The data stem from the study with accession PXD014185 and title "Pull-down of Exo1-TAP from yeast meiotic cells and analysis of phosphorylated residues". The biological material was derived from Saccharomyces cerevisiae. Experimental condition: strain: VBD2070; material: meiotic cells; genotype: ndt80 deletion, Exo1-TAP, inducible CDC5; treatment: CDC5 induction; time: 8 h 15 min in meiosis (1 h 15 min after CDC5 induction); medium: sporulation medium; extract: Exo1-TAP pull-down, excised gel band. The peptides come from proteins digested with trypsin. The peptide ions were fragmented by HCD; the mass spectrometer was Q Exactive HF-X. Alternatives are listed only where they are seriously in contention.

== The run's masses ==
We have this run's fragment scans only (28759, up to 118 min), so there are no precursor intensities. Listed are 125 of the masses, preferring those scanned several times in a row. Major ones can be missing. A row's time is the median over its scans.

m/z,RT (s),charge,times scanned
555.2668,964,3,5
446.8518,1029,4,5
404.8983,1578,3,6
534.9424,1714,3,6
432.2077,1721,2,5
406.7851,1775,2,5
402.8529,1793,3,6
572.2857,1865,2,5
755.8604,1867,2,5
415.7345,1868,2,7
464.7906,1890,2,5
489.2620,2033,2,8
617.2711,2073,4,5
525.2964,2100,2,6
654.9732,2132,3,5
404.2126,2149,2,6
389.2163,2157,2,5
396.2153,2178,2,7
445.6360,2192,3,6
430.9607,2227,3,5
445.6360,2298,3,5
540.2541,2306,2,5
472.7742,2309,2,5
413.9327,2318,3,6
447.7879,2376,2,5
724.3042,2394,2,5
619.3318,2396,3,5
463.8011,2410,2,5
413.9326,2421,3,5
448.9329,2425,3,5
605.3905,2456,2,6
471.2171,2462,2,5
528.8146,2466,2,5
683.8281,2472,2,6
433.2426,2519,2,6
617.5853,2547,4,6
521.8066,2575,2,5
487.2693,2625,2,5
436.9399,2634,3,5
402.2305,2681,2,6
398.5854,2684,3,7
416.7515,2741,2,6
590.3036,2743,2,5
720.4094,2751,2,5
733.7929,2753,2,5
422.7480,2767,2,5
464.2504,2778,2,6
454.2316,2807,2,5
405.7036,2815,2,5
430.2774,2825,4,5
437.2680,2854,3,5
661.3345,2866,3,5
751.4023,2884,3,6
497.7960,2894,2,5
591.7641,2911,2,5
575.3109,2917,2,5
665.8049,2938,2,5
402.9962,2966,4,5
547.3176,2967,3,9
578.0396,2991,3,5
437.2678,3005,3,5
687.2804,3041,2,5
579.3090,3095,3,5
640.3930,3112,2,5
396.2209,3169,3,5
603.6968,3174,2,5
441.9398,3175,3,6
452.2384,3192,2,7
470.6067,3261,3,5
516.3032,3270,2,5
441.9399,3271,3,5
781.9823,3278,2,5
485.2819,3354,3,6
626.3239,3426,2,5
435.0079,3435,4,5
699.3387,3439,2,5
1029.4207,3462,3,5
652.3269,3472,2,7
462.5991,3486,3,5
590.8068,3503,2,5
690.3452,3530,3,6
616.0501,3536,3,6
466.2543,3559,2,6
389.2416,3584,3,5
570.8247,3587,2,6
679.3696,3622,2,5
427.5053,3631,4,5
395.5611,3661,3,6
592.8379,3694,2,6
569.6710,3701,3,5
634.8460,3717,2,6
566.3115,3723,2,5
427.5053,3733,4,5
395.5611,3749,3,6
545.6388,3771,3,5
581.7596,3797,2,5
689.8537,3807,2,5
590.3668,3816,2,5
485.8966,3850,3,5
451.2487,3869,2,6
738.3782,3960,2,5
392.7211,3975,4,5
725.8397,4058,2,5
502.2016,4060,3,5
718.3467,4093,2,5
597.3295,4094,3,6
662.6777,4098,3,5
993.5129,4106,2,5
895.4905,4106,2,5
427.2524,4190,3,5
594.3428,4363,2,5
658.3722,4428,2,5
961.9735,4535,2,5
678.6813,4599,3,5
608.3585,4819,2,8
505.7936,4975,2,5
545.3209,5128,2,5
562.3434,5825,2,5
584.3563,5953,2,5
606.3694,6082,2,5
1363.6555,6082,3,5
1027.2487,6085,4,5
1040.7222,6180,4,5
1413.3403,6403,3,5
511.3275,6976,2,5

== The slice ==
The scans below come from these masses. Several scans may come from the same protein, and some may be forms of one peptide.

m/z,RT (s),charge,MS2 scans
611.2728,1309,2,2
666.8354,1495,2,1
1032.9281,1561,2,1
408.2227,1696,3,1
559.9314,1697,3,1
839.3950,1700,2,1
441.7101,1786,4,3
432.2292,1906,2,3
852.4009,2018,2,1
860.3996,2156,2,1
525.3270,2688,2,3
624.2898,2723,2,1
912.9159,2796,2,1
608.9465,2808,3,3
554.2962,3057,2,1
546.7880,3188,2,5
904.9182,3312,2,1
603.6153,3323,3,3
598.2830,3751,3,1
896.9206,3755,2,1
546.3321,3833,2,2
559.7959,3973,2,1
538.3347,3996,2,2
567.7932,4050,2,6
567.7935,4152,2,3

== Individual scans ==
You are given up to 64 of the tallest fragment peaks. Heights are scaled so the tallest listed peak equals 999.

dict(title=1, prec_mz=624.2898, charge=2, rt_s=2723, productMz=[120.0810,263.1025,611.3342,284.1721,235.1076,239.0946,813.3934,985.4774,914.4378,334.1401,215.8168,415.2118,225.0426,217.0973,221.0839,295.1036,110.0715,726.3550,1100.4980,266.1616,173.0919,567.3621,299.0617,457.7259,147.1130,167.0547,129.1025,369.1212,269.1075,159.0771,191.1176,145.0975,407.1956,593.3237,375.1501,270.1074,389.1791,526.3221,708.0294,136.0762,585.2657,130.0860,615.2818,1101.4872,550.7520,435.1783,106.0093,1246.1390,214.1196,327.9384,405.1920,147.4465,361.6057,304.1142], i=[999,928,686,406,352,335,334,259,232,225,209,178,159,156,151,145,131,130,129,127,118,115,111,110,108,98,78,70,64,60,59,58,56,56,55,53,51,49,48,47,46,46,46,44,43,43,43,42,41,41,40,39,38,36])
Best match: FDATSDPVMHK (99%)
Assigned peaks: H immonium = 110.07, F immonium = 120.08, y(1)-H2O = 129.10, y(1)-NH3 = 130.09, internal-AT-CO = 145.10, y(1) = 147.11, internal-AT = 173.09, a(2) = 235.11, b(2) = 263.10, y(2)-H2O = 266.16, internal-MH = 269.11, y(2) = 284.17, internal-TSD = 304.11, b(3) = 334.14, internal-DATS = 375.15, y(7)²⁺ = 407.20, y(3) = 415.21, y(8)²⁺ = 457.73, y(10)²⁺ = 550.75, y(5) = 611.33, p-H2O²⁺ = 615.28, y(6) = 726.36, y(7) = 813.39, y(8) = 914.44, y(9) = 985.48, y(10) = 1100.50

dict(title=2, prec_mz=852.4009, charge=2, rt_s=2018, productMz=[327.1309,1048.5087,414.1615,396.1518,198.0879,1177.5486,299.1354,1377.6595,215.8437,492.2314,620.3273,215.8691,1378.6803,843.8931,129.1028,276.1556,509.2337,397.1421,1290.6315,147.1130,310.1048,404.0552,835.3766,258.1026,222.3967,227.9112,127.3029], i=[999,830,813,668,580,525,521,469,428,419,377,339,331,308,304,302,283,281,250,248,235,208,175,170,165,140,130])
Best match: (+26)-NGESLEGEEIKSEEK (85%); or none of these (15%)
Assigned peaks: y(1)-H2O = 129.10, y(1) = 147.11, b(2) = 198.09, y(2) = 276.16, a(3) = 299.14, b(3)-NH3 = 310.10, b(3) = 327.13, b(4)-H2O = 396.15, b(4)-NH3 = 397.14, b(4) = 414.16, y(4) = 492.23, b(5)-H2O = 509.23, y(5) = 620.33, p-NH3²⁺ = 843.89, y(9) = 1048.51, y(10) = 1177.55, y(11) = 1290.63, y(12) = 1377.66

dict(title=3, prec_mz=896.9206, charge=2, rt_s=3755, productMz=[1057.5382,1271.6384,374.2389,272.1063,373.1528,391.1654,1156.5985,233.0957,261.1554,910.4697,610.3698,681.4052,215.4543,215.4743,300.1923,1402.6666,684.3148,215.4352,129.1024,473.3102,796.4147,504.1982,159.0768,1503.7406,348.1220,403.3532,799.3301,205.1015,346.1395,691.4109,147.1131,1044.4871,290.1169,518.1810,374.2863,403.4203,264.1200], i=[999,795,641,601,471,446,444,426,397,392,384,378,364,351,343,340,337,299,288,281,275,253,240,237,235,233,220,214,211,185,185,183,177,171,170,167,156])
Best match: GTMTMDVFNDAHVLNK (99%)
Assigned peaks: y(1)-H2O = 129.10, y(1) = 147.11, b(2) = 159.08, internal-TM-CO = 205.10, internal-TM = 233.10, y(2) = 261.16, b(3)-H2O = 272.11, b(3) = 290.12, internal-TMD = 348.12, b(4)-H2O = 373.15, y(3) = 374.24, b(4) = 391.17, y(4) = 473.31, b(5)-H2O = 504.20, y(5) = 610.37, y(6) = 681.41, y(8) = 910.47, y(9) = 1057.54, y(10) = 1156.60, y(11) = 1271.64, y(12) = 1402.67, y(13) = 1503.74

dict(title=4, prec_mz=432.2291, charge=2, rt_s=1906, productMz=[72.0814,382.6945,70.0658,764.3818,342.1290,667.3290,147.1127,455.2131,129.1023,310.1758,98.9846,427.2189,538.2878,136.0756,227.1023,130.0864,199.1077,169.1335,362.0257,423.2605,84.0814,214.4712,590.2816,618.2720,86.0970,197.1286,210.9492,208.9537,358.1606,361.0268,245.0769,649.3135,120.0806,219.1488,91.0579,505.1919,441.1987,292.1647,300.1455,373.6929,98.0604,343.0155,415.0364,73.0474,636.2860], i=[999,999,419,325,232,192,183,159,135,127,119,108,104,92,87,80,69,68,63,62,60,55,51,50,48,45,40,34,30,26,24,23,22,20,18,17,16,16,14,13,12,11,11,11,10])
Best match: VPEDIYK (99%)
Assigned peaks: P immonium = 70.07, V immonium = 72.08, K-NH3 immonium = 84.08, L/I immonium = 86.10, y(1)-H2O = 129.10, y(1)-NH3 = 130.09, Y immonium = 136.08, y(1) = 147.11, a(2) = 169.13, b(2) = 197.13, internal-PE-CO = 199.11, internal-PE = 227.10, internal-ED = 245.08, y(2)-H2O = 292.16, y(2) = 310.18, internal-PED = 342.13, internal-EDI = 358.16, y(6)-H2O²⁺ = 373.69, y(6)²⁺ = 382.69, y(3) = 423.26, b(4) = 441.20, internal-PEDI = 455.21, y(4) = 538.29, internal-PEDIY = 618.27, y(5)-H2O = 649.31, y(5) = 667.33, y(6) = 764.38

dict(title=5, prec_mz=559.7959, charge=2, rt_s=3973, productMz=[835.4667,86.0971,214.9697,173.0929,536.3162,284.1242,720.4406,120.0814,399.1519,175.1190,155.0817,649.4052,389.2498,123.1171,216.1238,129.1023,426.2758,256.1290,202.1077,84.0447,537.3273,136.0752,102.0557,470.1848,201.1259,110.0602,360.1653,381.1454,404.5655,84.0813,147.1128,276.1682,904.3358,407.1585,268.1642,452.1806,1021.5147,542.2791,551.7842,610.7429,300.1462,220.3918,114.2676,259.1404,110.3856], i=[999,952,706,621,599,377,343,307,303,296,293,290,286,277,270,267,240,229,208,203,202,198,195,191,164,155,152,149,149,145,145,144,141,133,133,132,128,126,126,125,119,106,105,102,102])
Best match: (+26)-EQDALFITR (90%)
Assigned peaks: E-H2O immonium = 84.04, L/I immonium = 86.10, E immonium = 102.06, F immonium = 120.08, y(1) = 175.12, a(2) = 256.13, y(2)-NH3 = 259.14, y(2) = 276.17, b(2) = 284.12, b(3)-H2O = 381.15, y(3) = 389.25, b(3) = 399.15, b(4)-H2O = 452.18, b(4) = 470.18, y(4) = 536.32, y(5) = 649.41, y(6) = 720.44, y(7) = 835.47

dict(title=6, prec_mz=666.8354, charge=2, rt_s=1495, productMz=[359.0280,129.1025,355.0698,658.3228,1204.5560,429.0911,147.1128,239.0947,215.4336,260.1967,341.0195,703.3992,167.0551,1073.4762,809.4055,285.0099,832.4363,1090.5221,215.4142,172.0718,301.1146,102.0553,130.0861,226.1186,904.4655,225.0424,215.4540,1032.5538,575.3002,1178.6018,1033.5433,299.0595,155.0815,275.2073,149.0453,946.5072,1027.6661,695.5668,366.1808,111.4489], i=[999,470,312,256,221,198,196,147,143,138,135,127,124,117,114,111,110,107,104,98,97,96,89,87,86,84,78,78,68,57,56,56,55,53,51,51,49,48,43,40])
Best match: KNGESLEGEEIK (98%)
Assigned peaks: E immonium = 102.06, y(1)-H2O = 129.10, y(1)-NH3 = 130.09, y(1) = 147.11, b(2)-NH3 = 226.12, y(2) = 260.20, internal-NGE = 301.11, y(5) = 575.30, p-NH3²⁺ = 658.32, y(8) = 904.47, b(10) = 1073.48, y(10) = 1090.52, y(11) = 1204.56

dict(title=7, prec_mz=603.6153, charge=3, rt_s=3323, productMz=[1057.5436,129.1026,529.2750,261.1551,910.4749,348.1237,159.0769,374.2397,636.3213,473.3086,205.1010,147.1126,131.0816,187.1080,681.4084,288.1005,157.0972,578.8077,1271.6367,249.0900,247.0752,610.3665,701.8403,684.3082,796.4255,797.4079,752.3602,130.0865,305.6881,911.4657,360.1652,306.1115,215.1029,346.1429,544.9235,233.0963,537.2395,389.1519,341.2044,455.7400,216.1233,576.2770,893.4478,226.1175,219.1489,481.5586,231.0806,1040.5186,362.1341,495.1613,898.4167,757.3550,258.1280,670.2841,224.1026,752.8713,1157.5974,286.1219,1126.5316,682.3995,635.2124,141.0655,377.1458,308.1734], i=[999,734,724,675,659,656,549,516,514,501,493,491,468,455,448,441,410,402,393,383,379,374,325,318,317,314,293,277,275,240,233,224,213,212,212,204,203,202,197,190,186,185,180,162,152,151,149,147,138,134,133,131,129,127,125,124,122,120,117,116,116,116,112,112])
Relative to scan 3, the neutral mass is about 16.00 Da heavier. The peaks in common include that scan's y(2), y(3), y(4), y(5), y(6), y(8), y(9) and y(11). Moved by the same mass: that scan's b(3) to 306.11.
Best match: GTM(ox)TMDVFNDAHVLNK (99%)
Assigned peaks: y(1)-H2O = 129.10, y(1)-NH3 = 130.09, y(2)²⁺ = 131.08, b(2)-H2O = 141.07, y(1) = 147.11, b(2) = 159.08, internal-DV-CO = 187.11, internal-TM-CO = 205.10, internal-DV = 215.10, internal-TM(ox)-H2O = 231.08, internal-TM = 233.10, internal-MD = 247.08, internal-TM(ox) = 249.09, y(2) = 261.16, b(3)-H2O = 288.10, y(5)²⁺ = 305.69, b(3) = 306.11, internal-AHV = 308.17, y(6)²⁺ = 341.20, internal-MDV = 346.14, internal-TMD = 348.12, y(3) = 374.24, internal-FND = 377.15, b(4)-H2O = 389.15, y(8)²⁺ = 455.74, y(4) = 473.31, internal-M(ox)TMD = 495.16, y(9)²⁺ = 529.28, y(10)²⁺ = 578.81, y(5) = 610.37, b(6)-H2O = 635.21, y(11)²⁺ = 636.32, y(6) = 681.41, y(12)²⁺ = 701.84, y(13)²⁺ = 752.36, y(7) = 796.43, y(8)-NH3 = 893.45, y(8) = 910.47, y(9)-NH3 = 1040.52, y(9) = 1057.54, y(11) = 1271.64

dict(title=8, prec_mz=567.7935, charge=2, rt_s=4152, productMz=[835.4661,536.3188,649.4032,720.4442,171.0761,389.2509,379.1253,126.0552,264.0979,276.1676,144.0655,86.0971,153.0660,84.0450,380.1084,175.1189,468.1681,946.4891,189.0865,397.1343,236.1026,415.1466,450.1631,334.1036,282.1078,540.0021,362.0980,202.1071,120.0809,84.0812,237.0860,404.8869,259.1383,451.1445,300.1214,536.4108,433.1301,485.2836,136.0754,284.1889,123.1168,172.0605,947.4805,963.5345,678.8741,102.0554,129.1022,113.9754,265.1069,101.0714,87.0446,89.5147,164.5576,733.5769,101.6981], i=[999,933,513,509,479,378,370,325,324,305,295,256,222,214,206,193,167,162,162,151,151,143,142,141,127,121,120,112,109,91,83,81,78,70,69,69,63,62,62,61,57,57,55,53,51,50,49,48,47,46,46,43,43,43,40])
Relative to scan 5, the neutral mass is about 16.00 Da heavier. Shared peaks include that scan's y(1), y(2), y(3), y(4), y(5), y(6) and y(7). Shifted by that mass: that scan's b(2) to 300.12, b(3) to 415.15.
Best match: (ac)-EQDALFITR (85%); or none of these (15%)
Assigned peaks: E-H2O immonium = 84.05, L/I immonium = 86.10, Q immonium = 101.07, E immonium = 102.06, F immonium = 120.08, a(1) = 144.07, b(1) = 172.06, y(1) = 175.12, y(2)-NH3 = 259.14, y(2) = 276.17, b(2)-H2O = 282.11, b(2) = 300.12, y(3) = 389.25, b(3)-H2O = 397.13, b(3) = 415.15, b(4)-H2O = 468.17, y(4) = 536.32, y(5) = 649.40, y(6) = 720.44, y(7) = 835.47, y(8) = 963.53

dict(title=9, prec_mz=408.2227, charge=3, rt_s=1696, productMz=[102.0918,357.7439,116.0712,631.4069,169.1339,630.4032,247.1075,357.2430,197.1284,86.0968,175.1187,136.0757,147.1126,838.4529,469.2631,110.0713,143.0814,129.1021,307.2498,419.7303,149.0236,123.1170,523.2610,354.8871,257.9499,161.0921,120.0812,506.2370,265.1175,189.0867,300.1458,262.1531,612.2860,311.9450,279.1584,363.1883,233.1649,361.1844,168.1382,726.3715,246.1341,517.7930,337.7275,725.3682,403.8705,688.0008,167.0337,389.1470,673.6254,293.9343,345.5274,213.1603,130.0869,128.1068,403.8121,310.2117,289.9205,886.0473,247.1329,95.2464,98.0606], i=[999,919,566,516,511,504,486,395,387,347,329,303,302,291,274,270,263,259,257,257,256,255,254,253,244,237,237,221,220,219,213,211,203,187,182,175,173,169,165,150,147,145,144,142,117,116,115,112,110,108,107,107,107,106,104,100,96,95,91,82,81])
Best match: STPVLLNHGER (99%)
Assigned peaks: L/I immonium = 86.10, H immonium = 110.07, a(2) = 161.09, y(1) = 175.12, b(2) = 189.09, internal-PVL = 310.21, y(9)³⁺ = 345.53, y(3) = 361.18, y(6)²⁺ = 363.19, y(7)²⁺ = 419.73, y(8)²⁺ = 469.26, y(9)²⁺ = 517.79, y(5) = 612.29, y(6) = 725.37, y(7) = 838.45

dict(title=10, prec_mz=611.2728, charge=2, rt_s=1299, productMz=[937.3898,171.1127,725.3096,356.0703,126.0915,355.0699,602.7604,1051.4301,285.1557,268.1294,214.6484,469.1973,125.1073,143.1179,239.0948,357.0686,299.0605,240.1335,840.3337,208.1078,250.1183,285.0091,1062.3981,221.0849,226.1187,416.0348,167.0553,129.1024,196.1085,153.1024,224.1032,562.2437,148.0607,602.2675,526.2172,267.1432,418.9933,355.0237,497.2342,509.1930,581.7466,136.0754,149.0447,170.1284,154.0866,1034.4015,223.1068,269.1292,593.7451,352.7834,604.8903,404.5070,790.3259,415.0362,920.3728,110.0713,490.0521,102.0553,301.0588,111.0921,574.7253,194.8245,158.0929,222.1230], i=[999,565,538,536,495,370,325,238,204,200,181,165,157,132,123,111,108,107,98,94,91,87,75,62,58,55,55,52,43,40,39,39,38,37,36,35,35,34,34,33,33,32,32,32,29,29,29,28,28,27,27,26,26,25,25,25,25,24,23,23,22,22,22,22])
Best match: (ac)-KNPDYREEE (90%)
Assigned peaks: E immonium = 102.06, Y immonium = 136.08, a(1) = 143.12, y(1) = 148.06, b(1) = 171.11, b(2)-H2O = 267.14, b(2)-NH3 = 268.13, b(2) = 285.16, y(7)²⁺ = 469.20, b(4) = 497.23, y(8)²⁺ = 526.22, y(4) = 562.24, p-H2O²⁺ = 602.27, p-NH3²⁺ = 602.76, y(5) = 725.31, y(6) = 840.33, y(7)-NH3 = 920.37, y(7) = 937.39, y(8)-NH3 = 1034.40, y(8) = 1051.43

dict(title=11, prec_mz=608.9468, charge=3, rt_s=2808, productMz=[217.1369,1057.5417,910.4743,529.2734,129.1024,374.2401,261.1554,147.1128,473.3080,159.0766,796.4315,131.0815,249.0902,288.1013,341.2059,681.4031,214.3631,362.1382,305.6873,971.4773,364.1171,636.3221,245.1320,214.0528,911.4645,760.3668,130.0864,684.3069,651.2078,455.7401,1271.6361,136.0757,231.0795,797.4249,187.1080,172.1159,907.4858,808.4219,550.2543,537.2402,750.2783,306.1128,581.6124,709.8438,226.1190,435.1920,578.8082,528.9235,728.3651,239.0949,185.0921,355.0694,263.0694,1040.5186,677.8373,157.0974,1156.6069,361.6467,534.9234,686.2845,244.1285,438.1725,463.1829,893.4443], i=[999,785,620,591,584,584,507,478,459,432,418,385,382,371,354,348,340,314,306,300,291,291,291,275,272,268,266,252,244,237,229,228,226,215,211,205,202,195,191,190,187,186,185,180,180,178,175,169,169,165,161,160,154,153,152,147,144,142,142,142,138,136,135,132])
Compared with scan 7, the neutral mass is about 15.99 Da heavier. Shared peaks include that scan's y(7), y(8), y(8)²⁺, y(9), y(9)²⁺, y(10)²⁺, y(11) and y(11)²⁺. Moved by the same mass, divided by the ion's charge: that scan's y(12)²⁺ to 709.84, y(13)²⁺ to 760.37.
Best match: GTM(ox)TM(ox)DVFNDAHVLNK (99%)
Assigned peaks: y(1)-H2O = 129.10, y(1)-NH3 = 130.09, y(2)²⁺ = 131.08, y(1) = 147.11, b(2) = 159.08, internal-TM(ox)-H2O = 231.08, y(2)-NH3 = 244.13, internal-TM(ox) = 249.09, y(2) = 261.16, internal-M(ox)D = 263.07, b(3)-H2O = 288.10, y(5)²⁺ = 305.69, b(3) = 306.11, y(6)²⁺ = 341.21, internal-M(ox)DV = 362.14, internal-TM(ox)D = 364.12, y(3) = 374.24, internal-NDAH = 438.17, y(8)²⁺ = 455.74, internal-TM(ox)DV = 463.18, y(4) = 473.31, y(9)²⁺ = 529.27, y(10)²⁺ = 578.81, y(11)²⁺ = 636.32, b(6)-H2O = 651.21, y(12)-CH4SO²⁺ = 677.84, y(6) = 681.40, y(12)²⁺ = 709.84, y(13)-CH4SO²⁺ = 728.37, b(7)-H2O = 750.28, y(13)²⁺ = 760.37, y(7) = 796.43, y(8)-NH3 = 893.44, y(8) = 910.47, y(9)-NH3 = 1040.52, y(9) = 1057.54, y(10) = 1156.61, y(11) = 1271.64

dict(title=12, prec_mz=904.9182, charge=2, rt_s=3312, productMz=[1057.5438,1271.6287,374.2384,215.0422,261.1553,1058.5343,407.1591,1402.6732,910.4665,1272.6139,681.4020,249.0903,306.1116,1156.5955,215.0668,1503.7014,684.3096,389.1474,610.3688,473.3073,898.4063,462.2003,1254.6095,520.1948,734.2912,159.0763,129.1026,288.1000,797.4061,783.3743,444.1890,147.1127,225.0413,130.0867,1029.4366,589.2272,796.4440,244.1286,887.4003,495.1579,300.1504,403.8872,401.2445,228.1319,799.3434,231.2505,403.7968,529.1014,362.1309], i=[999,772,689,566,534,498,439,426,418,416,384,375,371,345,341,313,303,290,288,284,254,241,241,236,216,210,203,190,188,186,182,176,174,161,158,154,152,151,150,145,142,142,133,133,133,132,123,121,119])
Same neutral mass as scan 7, at another charge and at about the same time. The peaks in common include scan 7's y(2), y(3), y(4), y(5), y(6), y(8), y(9) and y(11).
Best match: GTM(ox)TMDVFNDAHVLNK (99%)
Assigned peaks: y(1)-H2O = 129.10, y(1)-NH3 = 130.09, y(1) = 147.11, b(2) = 159.08, internal-LN = 228.13, y(2)-NH3 = 244.13, internal-TM(ox) = 249.09, y(2) = 261.16, b(3)-H2O = 288.10, b(3) = 306.11, y(3) = 374.24, b(4)-H2O = 389.15, b(4) = 407.16, y(4) = 473.31, internal-M(ox)TMD = 495.16, b(5)-H2O = 520.19, b(6)-CH4SO = 589.23, y(5) = 610.37, y(6) = 681.40, b(7)-H2O = 734.29, y(8) = 910.47, y(9) = 1057.54, y(10) = 1156.60, y(11)-NH3 = 1254.61, y(11) = 1271.63, y(12) = 1402.67

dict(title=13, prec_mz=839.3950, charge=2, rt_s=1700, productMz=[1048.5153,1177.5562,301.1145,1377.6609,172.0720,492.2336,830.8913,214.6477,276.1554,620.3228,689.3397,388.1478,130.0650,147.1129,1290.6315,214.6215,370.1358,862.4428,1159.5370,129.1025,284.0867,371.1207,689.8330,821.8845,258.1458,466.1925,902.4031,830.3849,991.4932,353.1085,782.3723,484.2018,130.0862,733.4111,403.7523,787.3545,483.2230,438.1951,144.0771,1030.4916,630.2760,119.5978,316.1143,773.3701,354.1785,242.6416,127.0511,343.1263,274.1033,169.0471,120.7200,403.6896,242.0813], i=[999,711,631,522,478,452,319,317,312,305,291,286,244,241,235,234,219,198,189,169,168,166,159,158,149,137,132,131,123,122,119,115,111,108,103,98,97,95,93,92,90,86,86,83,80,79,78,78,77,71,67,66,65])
Relative to scan 2, this peptide measures about 26.01 Da lighter. Shared peaks include scan 2's y(1), y(2), y(4), y(5), y(9), y(10), y(11) and y(12). Shifted by that mass: that scan's b(2) to 172.07, b(3) to 301.11, b(4) to 388.15.
Best match: NGESLEGEEIKSEEK (99%)
Assigned peaks: y(1)-H2O = 129.10, y(1)-NH3 = 130.09, a(2) = 144.08, y(1) = 147.11, b(2) = 172.07, y(2)-H2O = 258.15, internal-GES = 274.10, y(2) = 276.16, b(3)-NH3 = 284.09, b(3) = 301.11, internal-EGE = 316.11, b(4)-H2O = 370.14, b(4)-NH3 = 371.12, b(4) = 388.15, b(5)-H2O = 483.22, b(5)-NH3 = 484.20, y(4) = 492.23, y(5) = 620.32, b(6) = 630.28, y(12)²⁺ = 689.34, y(6) = 733.41, y(14)-H2O²⁺ = 773.37, y(14)²⁺ = 782.37, p-H2O²⁺ = 830.38, p-NH3²⁺ = 830.89, y(7) = 862.44, y(8) = 991.49, y(9)-H2O = 1030.49, y(9) = 1048.52, y(10)-H2O = 1159.54, y(10) = 1177.56, y(11) = 1290.63, y(12) = 1377.66

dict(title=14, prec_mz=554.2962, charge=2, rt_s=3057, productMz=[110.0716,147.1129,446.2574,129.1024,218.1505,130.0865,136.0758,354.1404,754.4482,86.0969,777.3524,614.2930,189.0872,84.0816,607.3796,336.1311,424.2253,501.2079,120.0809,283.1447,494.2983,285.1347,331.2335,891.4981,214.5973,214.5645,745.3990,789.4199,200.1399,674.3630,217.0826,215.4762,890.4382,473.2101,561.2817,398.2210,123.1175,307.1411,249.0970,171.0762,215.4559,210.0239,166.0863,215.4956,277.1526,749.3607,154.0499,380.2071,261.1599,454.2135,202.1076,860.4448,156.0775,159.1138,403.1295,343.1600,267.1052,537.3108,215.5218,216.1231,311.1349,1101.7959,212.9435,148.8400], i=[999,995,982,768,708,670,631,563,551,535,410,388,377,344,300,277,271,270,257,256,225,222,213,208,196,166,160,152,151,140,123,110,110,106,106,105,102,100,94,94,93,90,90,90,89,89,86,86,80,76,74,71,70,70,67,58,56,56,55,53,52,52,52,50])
Best match: SEHFLYLAK (99%)
Assigned peaks: K-NH3 immonium = 84.08, L/I immonium = 86.10, H immonium = 110.07, F immonium = 120.08, y(1)-H2O = 129.10, y(1)-NH3 = 130.09, Y immonium = 136.08, y(1) = 147.11, a(2) = 189.09, y(2)-H2O = 200.14, b(2) = 217.08, y(2) = 218.15, internal-FL = 261.16, internal-LY = 277.15, internal-HF = 285.13, y(3) = 331.23, b(3)-H2O = 336.13, b(3) = 354.14, internal-HFL = 398.22, internal-FLY = 424.23, y(7)²⁺ = 446.26, a(4) = 473.21, y(4) = 494.30, b(4) = 501.21, internal-HFLY = 561.28, y(5) = 607.38, b(5) = 614.29, a(6) = 749.36, y(6) = 754.45, b(6) = 777.35, b(7) = 890.44, y(7) = 891.50

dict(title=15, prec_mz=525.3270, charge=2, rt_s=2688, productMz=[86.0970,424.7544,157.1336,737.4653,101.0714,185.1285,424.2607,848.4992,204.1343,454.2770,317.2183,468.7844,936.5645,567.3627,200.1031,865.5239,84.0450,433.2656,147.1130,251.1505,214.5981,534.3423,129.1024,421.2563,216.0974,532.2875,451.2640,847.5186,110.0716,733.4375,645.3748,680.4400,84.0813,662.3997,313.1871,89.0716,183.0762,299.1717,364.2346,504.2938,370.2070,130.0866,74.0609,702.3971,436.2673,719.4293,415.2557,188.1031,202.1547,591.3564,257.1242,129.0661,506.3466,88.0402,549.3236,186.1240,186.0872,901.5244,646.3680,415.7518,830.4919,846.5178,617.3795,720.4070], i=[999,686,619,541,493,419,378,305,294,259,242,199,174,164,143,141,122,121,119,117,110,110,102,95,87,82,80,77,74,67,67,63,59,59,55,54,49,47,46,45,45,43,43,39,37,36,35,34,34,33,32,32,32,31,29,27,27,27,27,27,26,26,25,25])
Best match: LAQGLLHLGK (99%)
Assigned peaks: Q-NH3 immonium = 84.05, K-NH3 immonium = 84.08, L/I immonium = 86.10, Q immonium = 101.07, H immonium = 110.07, y(1)-H2O = 129.10, y(1)-NH3 = 130.09, y(1) = 147.11, a(2) = 157.13, b(2) = 185.13, internal-QG = 186.09, y(2)-H2O = 186.12, internal-AQ = 200.10, y(2) = 204.13, internal-LH = 251.15, internal-AQG = 257.12, internal-QGL = 299.17, b(3) = 313.19, y(3) = 317.22, internal-LLH = 364.23, b(4) = 370.21, internal-GLLH = 421.26, y(8)-NH3²⁺ = 424.75, y(8)²⁺ = 433.27, y(4)-H2O = 436.27, y(4) = 454.28, y(9)²⁺ = 468.78, y(5) = 567.36, y(6) = 680.44, b(7) = 733.44, y(7) = 737.47, b(8) = 846.52, y(8)-NH3 = 848.50, y(8) = 865.52, y(9) = 936.56

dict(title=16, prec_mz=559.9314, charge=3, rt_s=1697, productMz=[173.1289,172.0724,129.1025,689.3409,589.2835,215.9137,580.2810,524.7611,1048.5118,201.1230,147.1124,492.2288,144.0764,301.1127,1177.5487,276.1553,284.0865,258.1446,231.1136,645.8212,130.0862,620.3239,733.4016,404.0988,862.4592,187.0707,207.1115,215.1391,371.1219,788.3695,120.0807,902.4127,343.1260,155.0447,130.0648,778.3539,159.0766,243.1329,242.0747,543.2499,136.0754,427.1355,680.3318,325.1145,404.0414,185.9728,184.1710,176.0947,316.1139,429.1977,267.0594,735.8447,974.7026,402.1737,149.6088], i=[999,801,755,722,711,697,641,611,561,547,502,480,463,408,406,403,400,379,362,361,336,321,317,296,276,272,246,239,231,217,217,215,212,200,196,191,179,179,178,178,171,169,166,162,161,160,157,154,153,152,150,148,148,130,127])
Same neutral mass as scan 13, at another charge and at about the same time. The peaks in common include that scan's y(2), y(4), y(5), y(6), y(7), y(9), y(10) and y(12)²⁺.
Best match: NGESLEGEEIKSEEK (99%)
Assigned peaks: y(1)-H2O = 129.10, y(1)-NH3 = 130.09, a(2) = 144.08, y(1) = 147.11, b(2)-NH3 = 155.04, internal-GE-CO = 159.08, b(2) = 172.07, internal-SL-CO = 173.13, internal-GE = 187.07, internal-SL = 201.12, internal-LE-CO = 215.14, internal-LE = 243.13, y(2)-H2O = 258.14, y(2) = 276.16, b(3)-NH3 = 284.09, b(3) = 301.11, internal-EGE = 316.11, b(4)-NH3 = 371.12, internal-LEGE = 429.20, y(4) = 492.23, y(9)²⁺ = 524.76, y(10)-H2O²⁺ = 580.28, y(10)²⁺ = 589.28, y(5) = 620.32, y(11)²⁺ = 645.82, y(12)-H2O²⁺ = 680.33, y(12)²⁺ = 689.34, y(6) = 733.40, y(7) = 862.46, y(9) = 1048.51, y(10) = 1177.55

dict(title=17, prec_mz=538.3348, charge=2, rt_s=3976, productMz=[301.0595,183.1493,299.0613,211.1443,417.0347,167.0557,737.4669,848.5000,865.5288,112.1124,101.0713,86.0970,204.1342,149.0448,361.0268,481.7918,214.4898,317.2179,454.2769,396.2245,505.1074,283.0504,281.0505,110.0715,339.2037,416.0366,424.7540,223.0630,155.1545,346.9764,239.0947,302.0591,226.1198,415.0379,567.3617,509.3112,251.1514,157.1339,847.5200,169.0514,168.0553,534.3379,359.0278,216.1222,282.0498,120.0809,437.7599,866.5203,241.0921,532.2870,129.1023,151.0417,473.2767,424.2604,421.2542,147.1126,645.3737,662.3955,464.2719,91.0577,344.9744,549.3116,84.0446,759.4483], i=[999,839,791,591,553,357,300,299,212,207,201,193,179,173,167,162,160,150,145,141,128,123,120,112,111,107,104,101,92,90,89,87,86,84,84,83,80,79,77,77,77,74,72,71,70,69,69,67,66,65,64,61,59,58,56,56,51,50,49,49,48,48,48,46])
Best match: (+26)-LAQGLLHLGK (50%); or none of these (50%)
Assigned peaks: Q-NH3 immonium = 84.04, L/I immonium = 86.10, Q immonium = 101.07, H immonium = 110.07, a(1) = 112.11, y(1)-H2O = 129.10, y(1) = 147.11, a(2) = 183.15, y(2) = 204.13, b(2) = 211.14, y(3) = 317.22, b(3) = 339.20, b(4) = 396.22, internal-GLLH = 421.25, y(8)-NH3²⁺ = 424.75, y(4) = 454.28, b(5) = 509.31, y(5) = 567.36, y(7) = 737.47, b(7) = 759.45, y(8)-NH3 = 848.50, y(8) = 865.53

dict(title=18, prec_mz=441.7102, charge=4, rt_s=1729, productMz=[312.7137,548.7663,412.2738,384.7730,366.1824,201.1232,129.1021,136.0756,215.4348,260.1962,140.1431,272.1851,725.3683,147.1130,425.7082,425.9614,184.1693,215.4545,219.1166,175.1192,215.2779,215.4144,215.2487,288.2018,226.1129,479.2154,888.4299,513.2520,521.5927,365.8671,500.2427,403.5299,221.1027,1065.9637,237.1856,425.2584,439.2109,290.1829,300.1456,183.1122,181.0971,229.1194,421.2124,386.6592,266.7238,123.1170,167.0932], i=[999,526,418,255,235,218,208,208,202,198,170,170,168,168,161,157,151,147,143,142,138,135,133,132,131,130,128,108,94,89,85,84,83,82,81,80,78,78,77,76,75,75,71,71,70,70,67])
Best match: HFGHLM(ox)HYGNEHIR (90%)
Assigned peaks: Y immonium = 136.08, y(1) = 175.12, y(2) = 288.20, y(3) = 425.26, p-CH4SO⁴⁺ = 425.71, p-CH4SO⁴⁺ 13C = 425.96, b(4) = 479.22, y(8)²⁺ = 513.25, y(6) = 725.37, y(7) = 888.43

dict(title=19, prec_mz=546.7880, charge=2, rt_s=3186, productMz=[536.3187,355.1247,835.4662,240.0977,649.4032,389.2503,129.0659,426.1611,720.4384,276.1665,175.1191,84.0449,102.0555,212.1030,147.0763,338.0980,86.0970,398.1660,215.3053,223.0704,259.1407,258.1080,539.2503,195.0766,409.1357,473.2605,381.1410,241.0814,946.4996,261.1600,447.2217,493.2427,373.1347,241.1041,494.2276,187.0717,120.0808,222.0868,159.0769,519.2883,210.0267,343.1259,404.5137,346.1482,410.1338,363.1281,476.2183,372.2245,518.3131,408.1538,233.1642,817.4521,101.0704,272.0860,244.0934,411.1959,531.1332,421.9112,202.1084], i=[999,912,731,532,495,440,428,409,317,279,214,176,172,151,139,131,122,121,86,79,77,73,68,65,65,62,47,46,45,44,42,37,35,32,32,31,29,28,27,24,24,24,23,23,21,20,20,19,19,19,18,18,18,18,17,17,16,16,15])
Against scan 5, this peptide measures about 26.02 Da lighter. Shared peaks include that scan's y(1), y(2), y(3), y(4), y(5), y(6) and y(7). Moved by the same mass: scan 5's b(2) to 258.11, b(3) to 373.13.
Best match: EQDALFITR (99%)
Assigned peaks: E-H2O immonium = 84.04, L/I immonium = 86.10, Q immonium = 101.07, a(1) = 102.06, F immonium = 120.08, internal-DA-CO = 159.08, y(1) = 175.12, internal-DA = 187.07, internal-LF-CO = 233.16, b(2)-H2O = 240.10, b(2)-NH3 = 241.08, internal-QD = 244.09, b(2) = 258.11, y(2)-NH3 = 259.14, internal-LF = 261.16, y(2) = 276.17, b(3)-H2O = 355.12, y(3)-NH3 = 372.22, b(3) = 373.13, y(3) = 389.25, b(4)-H2O = 426.16, internal-DALF = 447.22, y(8)-H2O²⁺ = 473.26, y(4)-H2O = 518.31, y(4)-NH3 = 519.29, y(4) = 536.32, b(5)-H2O = 539.25, y(5) = 649.40, y(6) = 720.44, y(7)-H2O = 817.45, y(7) = 835.47, y(8)-NH3 = 946.50

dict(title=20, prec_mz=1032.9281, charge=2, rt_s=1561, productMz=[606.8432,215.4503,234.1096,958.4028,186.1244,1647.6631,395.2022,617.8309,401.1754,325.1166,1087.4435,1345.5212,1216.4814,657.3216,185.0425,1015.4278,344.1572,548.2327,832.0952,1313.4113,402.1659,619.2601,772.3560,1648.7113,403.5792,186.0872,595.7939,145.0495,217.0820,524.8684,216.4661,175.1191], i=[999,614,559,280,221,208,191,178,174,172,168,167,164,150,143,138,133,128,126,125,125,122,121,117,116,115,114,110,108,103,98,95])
Best match: NVKGEEDADEEETAEGQTN (99%)
Assigned peaks: internal-GQ = 186.09, a(2) = 186.12, y(2)-NH3 = 217.08, y(2) = 234.11, y(3)-H2O = 344.16, y(4)-H2O = 401.18, y(4)-NH3 = 402.17, y(5) = 548.23, y(6) = 619.26, b(6) = 657.32, b(7) = 772.36, b(9) = 958.40, b(10) = 1087.44, b(11) = 1216.48, b(12) = 1345.52

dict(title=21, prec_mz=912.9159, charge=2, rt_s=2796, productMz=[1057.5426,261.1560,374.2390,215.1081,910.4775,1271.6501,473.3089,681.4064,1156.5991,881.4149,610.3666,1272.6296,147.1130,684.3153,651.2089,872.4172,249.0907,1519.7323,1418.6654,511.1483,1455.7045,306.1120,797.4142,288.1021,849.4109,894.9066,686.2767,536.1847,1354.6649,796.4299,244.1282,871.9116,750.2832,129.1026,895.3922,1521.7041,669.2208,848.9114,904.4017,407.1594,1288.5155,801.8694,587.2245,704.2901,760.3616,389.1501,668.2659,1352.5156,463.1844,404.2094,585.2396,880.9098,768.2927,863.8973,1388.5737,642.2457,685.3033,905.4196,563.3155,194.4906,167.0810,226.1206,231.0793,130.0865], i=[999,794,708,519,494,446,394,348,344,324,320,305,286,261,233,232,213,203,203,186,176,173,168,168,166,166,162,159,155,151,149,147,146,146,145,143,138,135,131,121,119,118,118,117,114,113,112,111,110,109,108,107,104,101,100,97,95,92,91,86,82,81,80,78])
Same neutral mass as scan 11, in a different charge state and at about the same time. Shared peaks include that scan's y(4), y(6), y(7), y(8), y(9), y(10), y(11) and y(13)²⁺.
Best match: GTM(ox)TM(ox)DVFNDAHVLNK (99%)
Assigned peaks: y(1)-H2O = 129.10, y(1)-NH3 = 130.09, y(1) = 147.11, internal-TM(ox)-H2O = 231.08, y(2)-NH3 = 244.13, internal-TM(ox) = 249.09, y(2) = 261.16, b(3)-H2O = 288.10, b(3) = 306.11, y(3) = 374.24, b(4)-H2O = 389.15, b(4) = 407.16, internal-TM(ox)DV = 463.18, y(4) = 473.31, b(5)-H2O = 536.18, y(5) = 610.37, b(6)-H2O = 651.21, b(6) = 669.22, y(6) = 681.41, b(7)-CH4SO = 704.29, b(7)-H2O = 750.28, y(13)²⁺ = 760.36, b(7) = 768.29, y(7) = 796.43, p-NH3²⁺ = 904.40, y(8) = 910.48, y(9) = 1057.54, y(10) = 1156.60, y(11) = 1271.65, b(12) = 1352.52, y(12) = 1418.67, y(13) = 1519.73

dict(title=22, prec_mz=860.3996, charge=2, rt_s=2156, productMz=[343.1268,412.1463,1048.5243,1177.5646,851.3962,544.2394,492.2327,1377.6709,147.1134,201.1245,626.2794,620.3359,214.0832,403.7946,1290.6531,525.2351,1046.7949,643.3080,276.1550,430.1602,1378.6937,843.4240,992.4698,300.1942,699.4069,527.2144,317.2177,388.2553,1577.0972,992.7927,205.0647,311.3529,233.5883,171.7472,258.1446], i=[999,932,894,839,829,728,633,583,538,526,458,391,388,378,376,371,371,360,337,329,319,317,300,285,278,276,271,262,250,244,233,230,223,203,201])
Compared with scan 13, this peptide measures about 42.01 Da heavier. Shared peaks include that scan's y(1), y(2), y(4), y(5), y(9), y(10), y(11) and y(12). Shifted by that mass: scan 13's b(2) to 214.08, b(3) to 343.13, b(4) to 430.16.
Best match: (ac)-NGESLEGEEIKSEEK (90%)
Assigned peaks: y(1) = 147.11, internal-SL = 201.12, b(2) = 214.08, y(2)-H2O = 258.14, y(2) = 276.16, b(3) = 343.13, b(4)-H2O = 412.15, b(4) = 430.16, y(4) = 492.23, b(5)-H2O = 525.24, y(5) = 620.34, p-H2O²⁺ = 851.40, y(9) = 1048.52, y(10) = 1177.56, y(11) = 1290.65, y(12) = 1377.67

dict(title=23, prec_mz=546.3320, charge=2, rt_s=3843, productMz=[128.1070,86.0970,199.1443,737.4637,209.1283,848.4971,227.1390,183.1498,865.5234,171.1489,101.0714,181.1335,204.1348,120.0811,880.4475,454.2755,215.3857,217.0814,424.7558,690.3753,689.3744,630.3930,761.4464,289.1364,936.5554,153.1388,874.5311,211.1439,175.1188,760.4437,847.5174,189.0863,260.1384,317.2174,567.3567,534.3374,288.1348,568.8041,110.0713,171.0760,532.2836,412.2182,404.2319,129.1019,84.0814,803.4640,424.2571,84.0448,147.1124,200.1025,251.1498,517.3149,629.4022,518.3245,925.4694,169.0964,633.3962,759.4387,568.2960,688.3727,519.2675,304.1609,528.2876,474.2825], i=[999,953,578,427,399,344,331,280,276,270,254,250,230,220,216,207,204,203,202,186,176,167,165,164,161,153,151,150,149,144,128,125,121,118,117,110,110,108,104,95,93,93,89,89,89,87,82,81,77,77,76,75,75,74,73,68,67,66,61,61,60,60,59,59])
Against scan 15, the neutral mass is about 42.01 Da heavier. The peaks in common include scan 15's y(1), y(2), y(3), y(4), y(5), y(7), y(8) and y(9). Shifted by that mass: that scan's b(2) to 227.14, b(4) to 412.22.
Best match: (ac)-LAQGLLHLGK (80%); or none of these (20%)
Assigned peaks: Q-NH3 immonium = 84.04, K-NH3 immonium = 84.08, L/I immonium = 86.10, Q immonium = 101.07, H immonium = 110.07, a(1) = 128.11, y(1)-H2O = 129.10, y(1) = 147.11, a(2) = 199.14, internal-AQ = 200.10, y(2) = 204.13, b(2)-H2O = 209.13, b(2) = 227.14, internal-LH = 251.15, y(3) = 317.22, b(4) = 412.22, y(8)-NH3²⁺ = 424.76, y(4) = 454.28, y(5) = 567.36, y(7) = 737.46, y(8)-NH3 = 848.50, y(8) = 865.52, y(9) = 936.56

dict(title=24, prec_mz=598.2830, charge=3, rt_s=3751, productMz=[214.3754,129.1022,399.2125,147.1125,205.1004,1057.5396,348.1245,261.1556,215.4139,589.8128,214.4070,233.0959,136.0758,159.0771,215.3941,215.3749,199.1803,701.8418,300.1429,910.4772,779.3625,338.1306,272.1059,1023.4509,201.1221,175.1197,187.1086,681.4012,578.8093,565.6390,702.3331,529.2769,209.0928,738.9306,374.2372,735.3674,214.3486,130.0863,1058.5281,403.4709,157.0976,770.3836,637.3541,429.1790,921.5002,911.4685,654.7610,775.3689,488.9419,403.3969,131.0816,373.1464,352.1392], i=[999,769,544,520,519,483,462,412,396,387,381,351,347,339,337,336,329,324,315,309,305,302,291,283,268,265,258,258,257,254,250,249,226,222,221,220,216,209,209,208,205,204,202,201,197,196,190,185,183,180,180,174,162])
Same neutral mass as scan 3, in a different charge state and at about the same time. The peaks in common include scan 3's b(2), y(1), y(2), y(3), y(6), y(8) and y(9).
Best match: GTMTMDVFNDAHVLNK (99%)
Assigned peaks: y(1)-H2O = 129.10, y(1)-NH3 = 130.09, y(2)²⁺ = 131.08, y(1) = 147.11, b(2) = 159.08, y(2) = 261.16, b(3)-H2O = 272.11, internal-TMD = 348.12, y(3) = 374.24, y(9)²⁺ = 529.28, y(10)²⁺ = 578.81, y(6) = 681.40, y(12)²⁺ = 701.84, y(8) = 910.48, y(9) = 1057.54

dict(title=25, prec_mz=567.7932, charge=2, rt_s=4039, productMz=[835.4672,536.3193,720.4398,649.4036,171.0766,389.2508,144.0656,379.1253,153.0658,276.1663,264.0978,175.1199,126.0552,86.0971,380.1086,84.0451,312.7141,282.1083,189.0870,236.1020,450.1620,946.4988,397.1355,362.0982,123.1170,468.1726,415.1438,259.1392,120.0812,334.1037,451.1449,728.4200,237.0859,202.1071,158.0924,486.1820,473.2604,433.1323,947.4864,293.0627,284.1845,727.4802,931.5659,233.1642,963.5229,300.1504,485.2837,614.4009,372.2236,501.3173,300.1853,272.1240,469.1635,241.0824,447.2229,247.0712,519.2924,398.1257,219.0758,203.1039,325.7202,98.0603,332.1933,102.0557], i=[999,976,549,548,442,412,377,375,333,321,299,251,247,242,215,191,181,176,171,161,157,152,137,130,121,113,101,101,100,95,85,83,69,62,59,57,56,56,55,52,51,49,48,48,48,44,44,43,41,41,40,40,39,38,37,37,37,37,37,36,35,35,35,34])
The same precursor as scan 8, but 2 min earlier. Recurring here: scan 8's y(1), y(2), y(3), y(4), y(5), y(6), y(7) and y(8).
Best match: (ac)-EQDALFITR (85%); or none of these (15%)
Assigned peaks: E-H2O immonium = 84.05, L/I immonium = 86.10, E immonium = 102.06, F immonium = 120.08, a(1) = 144.07, y(1)-NH3 = 158.09, y(1) = 175.12, y(2)-NH3 = 259.14, a(2) = 272.12, y(2) = 276.17, b(2)-H2O = 282.11, y(3)-NH3 = 372.22, y(3) = 389.25, b(3)-H2O = 397.14, b(3) = 415.14, internal-DALF = 447.22, b(4)-H2O = 468.17, y(8)-H2O²⁺ = 473.26, b(4) = 486.18, y(4)-NH3 = 519.29, y(4) = 536.32, y(5) = 649.40, y(6) = 720.44, y(7) = 835.47, y(8)-NH3 = 946.50, y(8) = 963.52

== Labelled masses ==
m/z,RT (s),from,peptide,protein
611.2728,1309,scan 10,(ac)-KNPDYREEE,RPN1
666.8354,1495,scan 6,KNGESLEGEEIK,RPN1
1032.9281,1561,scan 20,NVKGEEDADEEETAEGQTN,RPN1
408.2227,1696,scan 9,STPVLLNHGER,RPN1
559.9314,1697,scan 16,NGESLEGEEIKSEEK,RPN1
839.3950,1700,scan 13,NGESLEGEEIKSEEK,RPN1
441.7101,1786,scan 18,HFGHLM(ox)HYGNEHIR,RPN1
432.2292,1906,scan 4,VPEDIYK,RPN1
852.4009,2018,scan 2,(+26)-NGESLEGEEIKSEEK,RPN1
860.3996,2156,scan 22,(ac)-NGESLEGEEIKSEEK,RPN1
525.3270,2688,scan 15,LAQGLLHLGK,RPN1
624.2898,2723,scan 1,FDATSDPVMHK,RPN1
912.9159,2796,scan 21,GTM(ox)TM(ox)DVFNDAHVLNK,RPN1
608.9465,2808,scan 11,GTM(ox)TM(ox)DVFNDAHVLNK,RPN1
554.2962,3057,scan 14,SEHFLYLAK,RPN1
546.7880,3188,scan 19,EQDALFITR,RPN1
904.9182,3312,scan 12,GTM(ox)TMDVFNDAHVLNK,RPN1
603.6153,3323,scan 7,GTM(ox)TMDVFNDAHVLNK,RPN1
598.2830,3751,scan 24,GTMTMDVFNDAHVLNK,RPN1
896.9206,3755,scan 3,GTMTMDVFNDAHVLNK,RPN1
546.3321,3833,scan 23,(ac)-LAQGLLHLGK (uncertain),"RPN1, if the peptide is right"
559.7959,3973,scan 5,(+26)-EQDALFITR,RPN1
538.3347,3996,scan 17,(+26)-LAQGLLHLGK (only a guess),"RPN1, if the peptide is right"
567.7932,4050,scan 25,(ac)-EQDALFITR,RPN1
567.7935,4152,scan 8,(ac)-EQDALFITR,RPN1

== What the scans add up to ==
- Scans 1, 2, 3, 4, 5, 6, 7, 8, 9, 10, 11, 12, 13, 14, 15, 16, 18, 19, 20, 21, 22, 24 and 25: 12 peptides of 26S proteasome regulatory subunit RPN1 (RPN1, P38764). These scans cover residues 298-308, 336-344, 353-359, 628-646, 691-706, 760-773, 841-875, 952-962 and 985-993 of its 993 residues. Scans 17 and 23 may belong here too.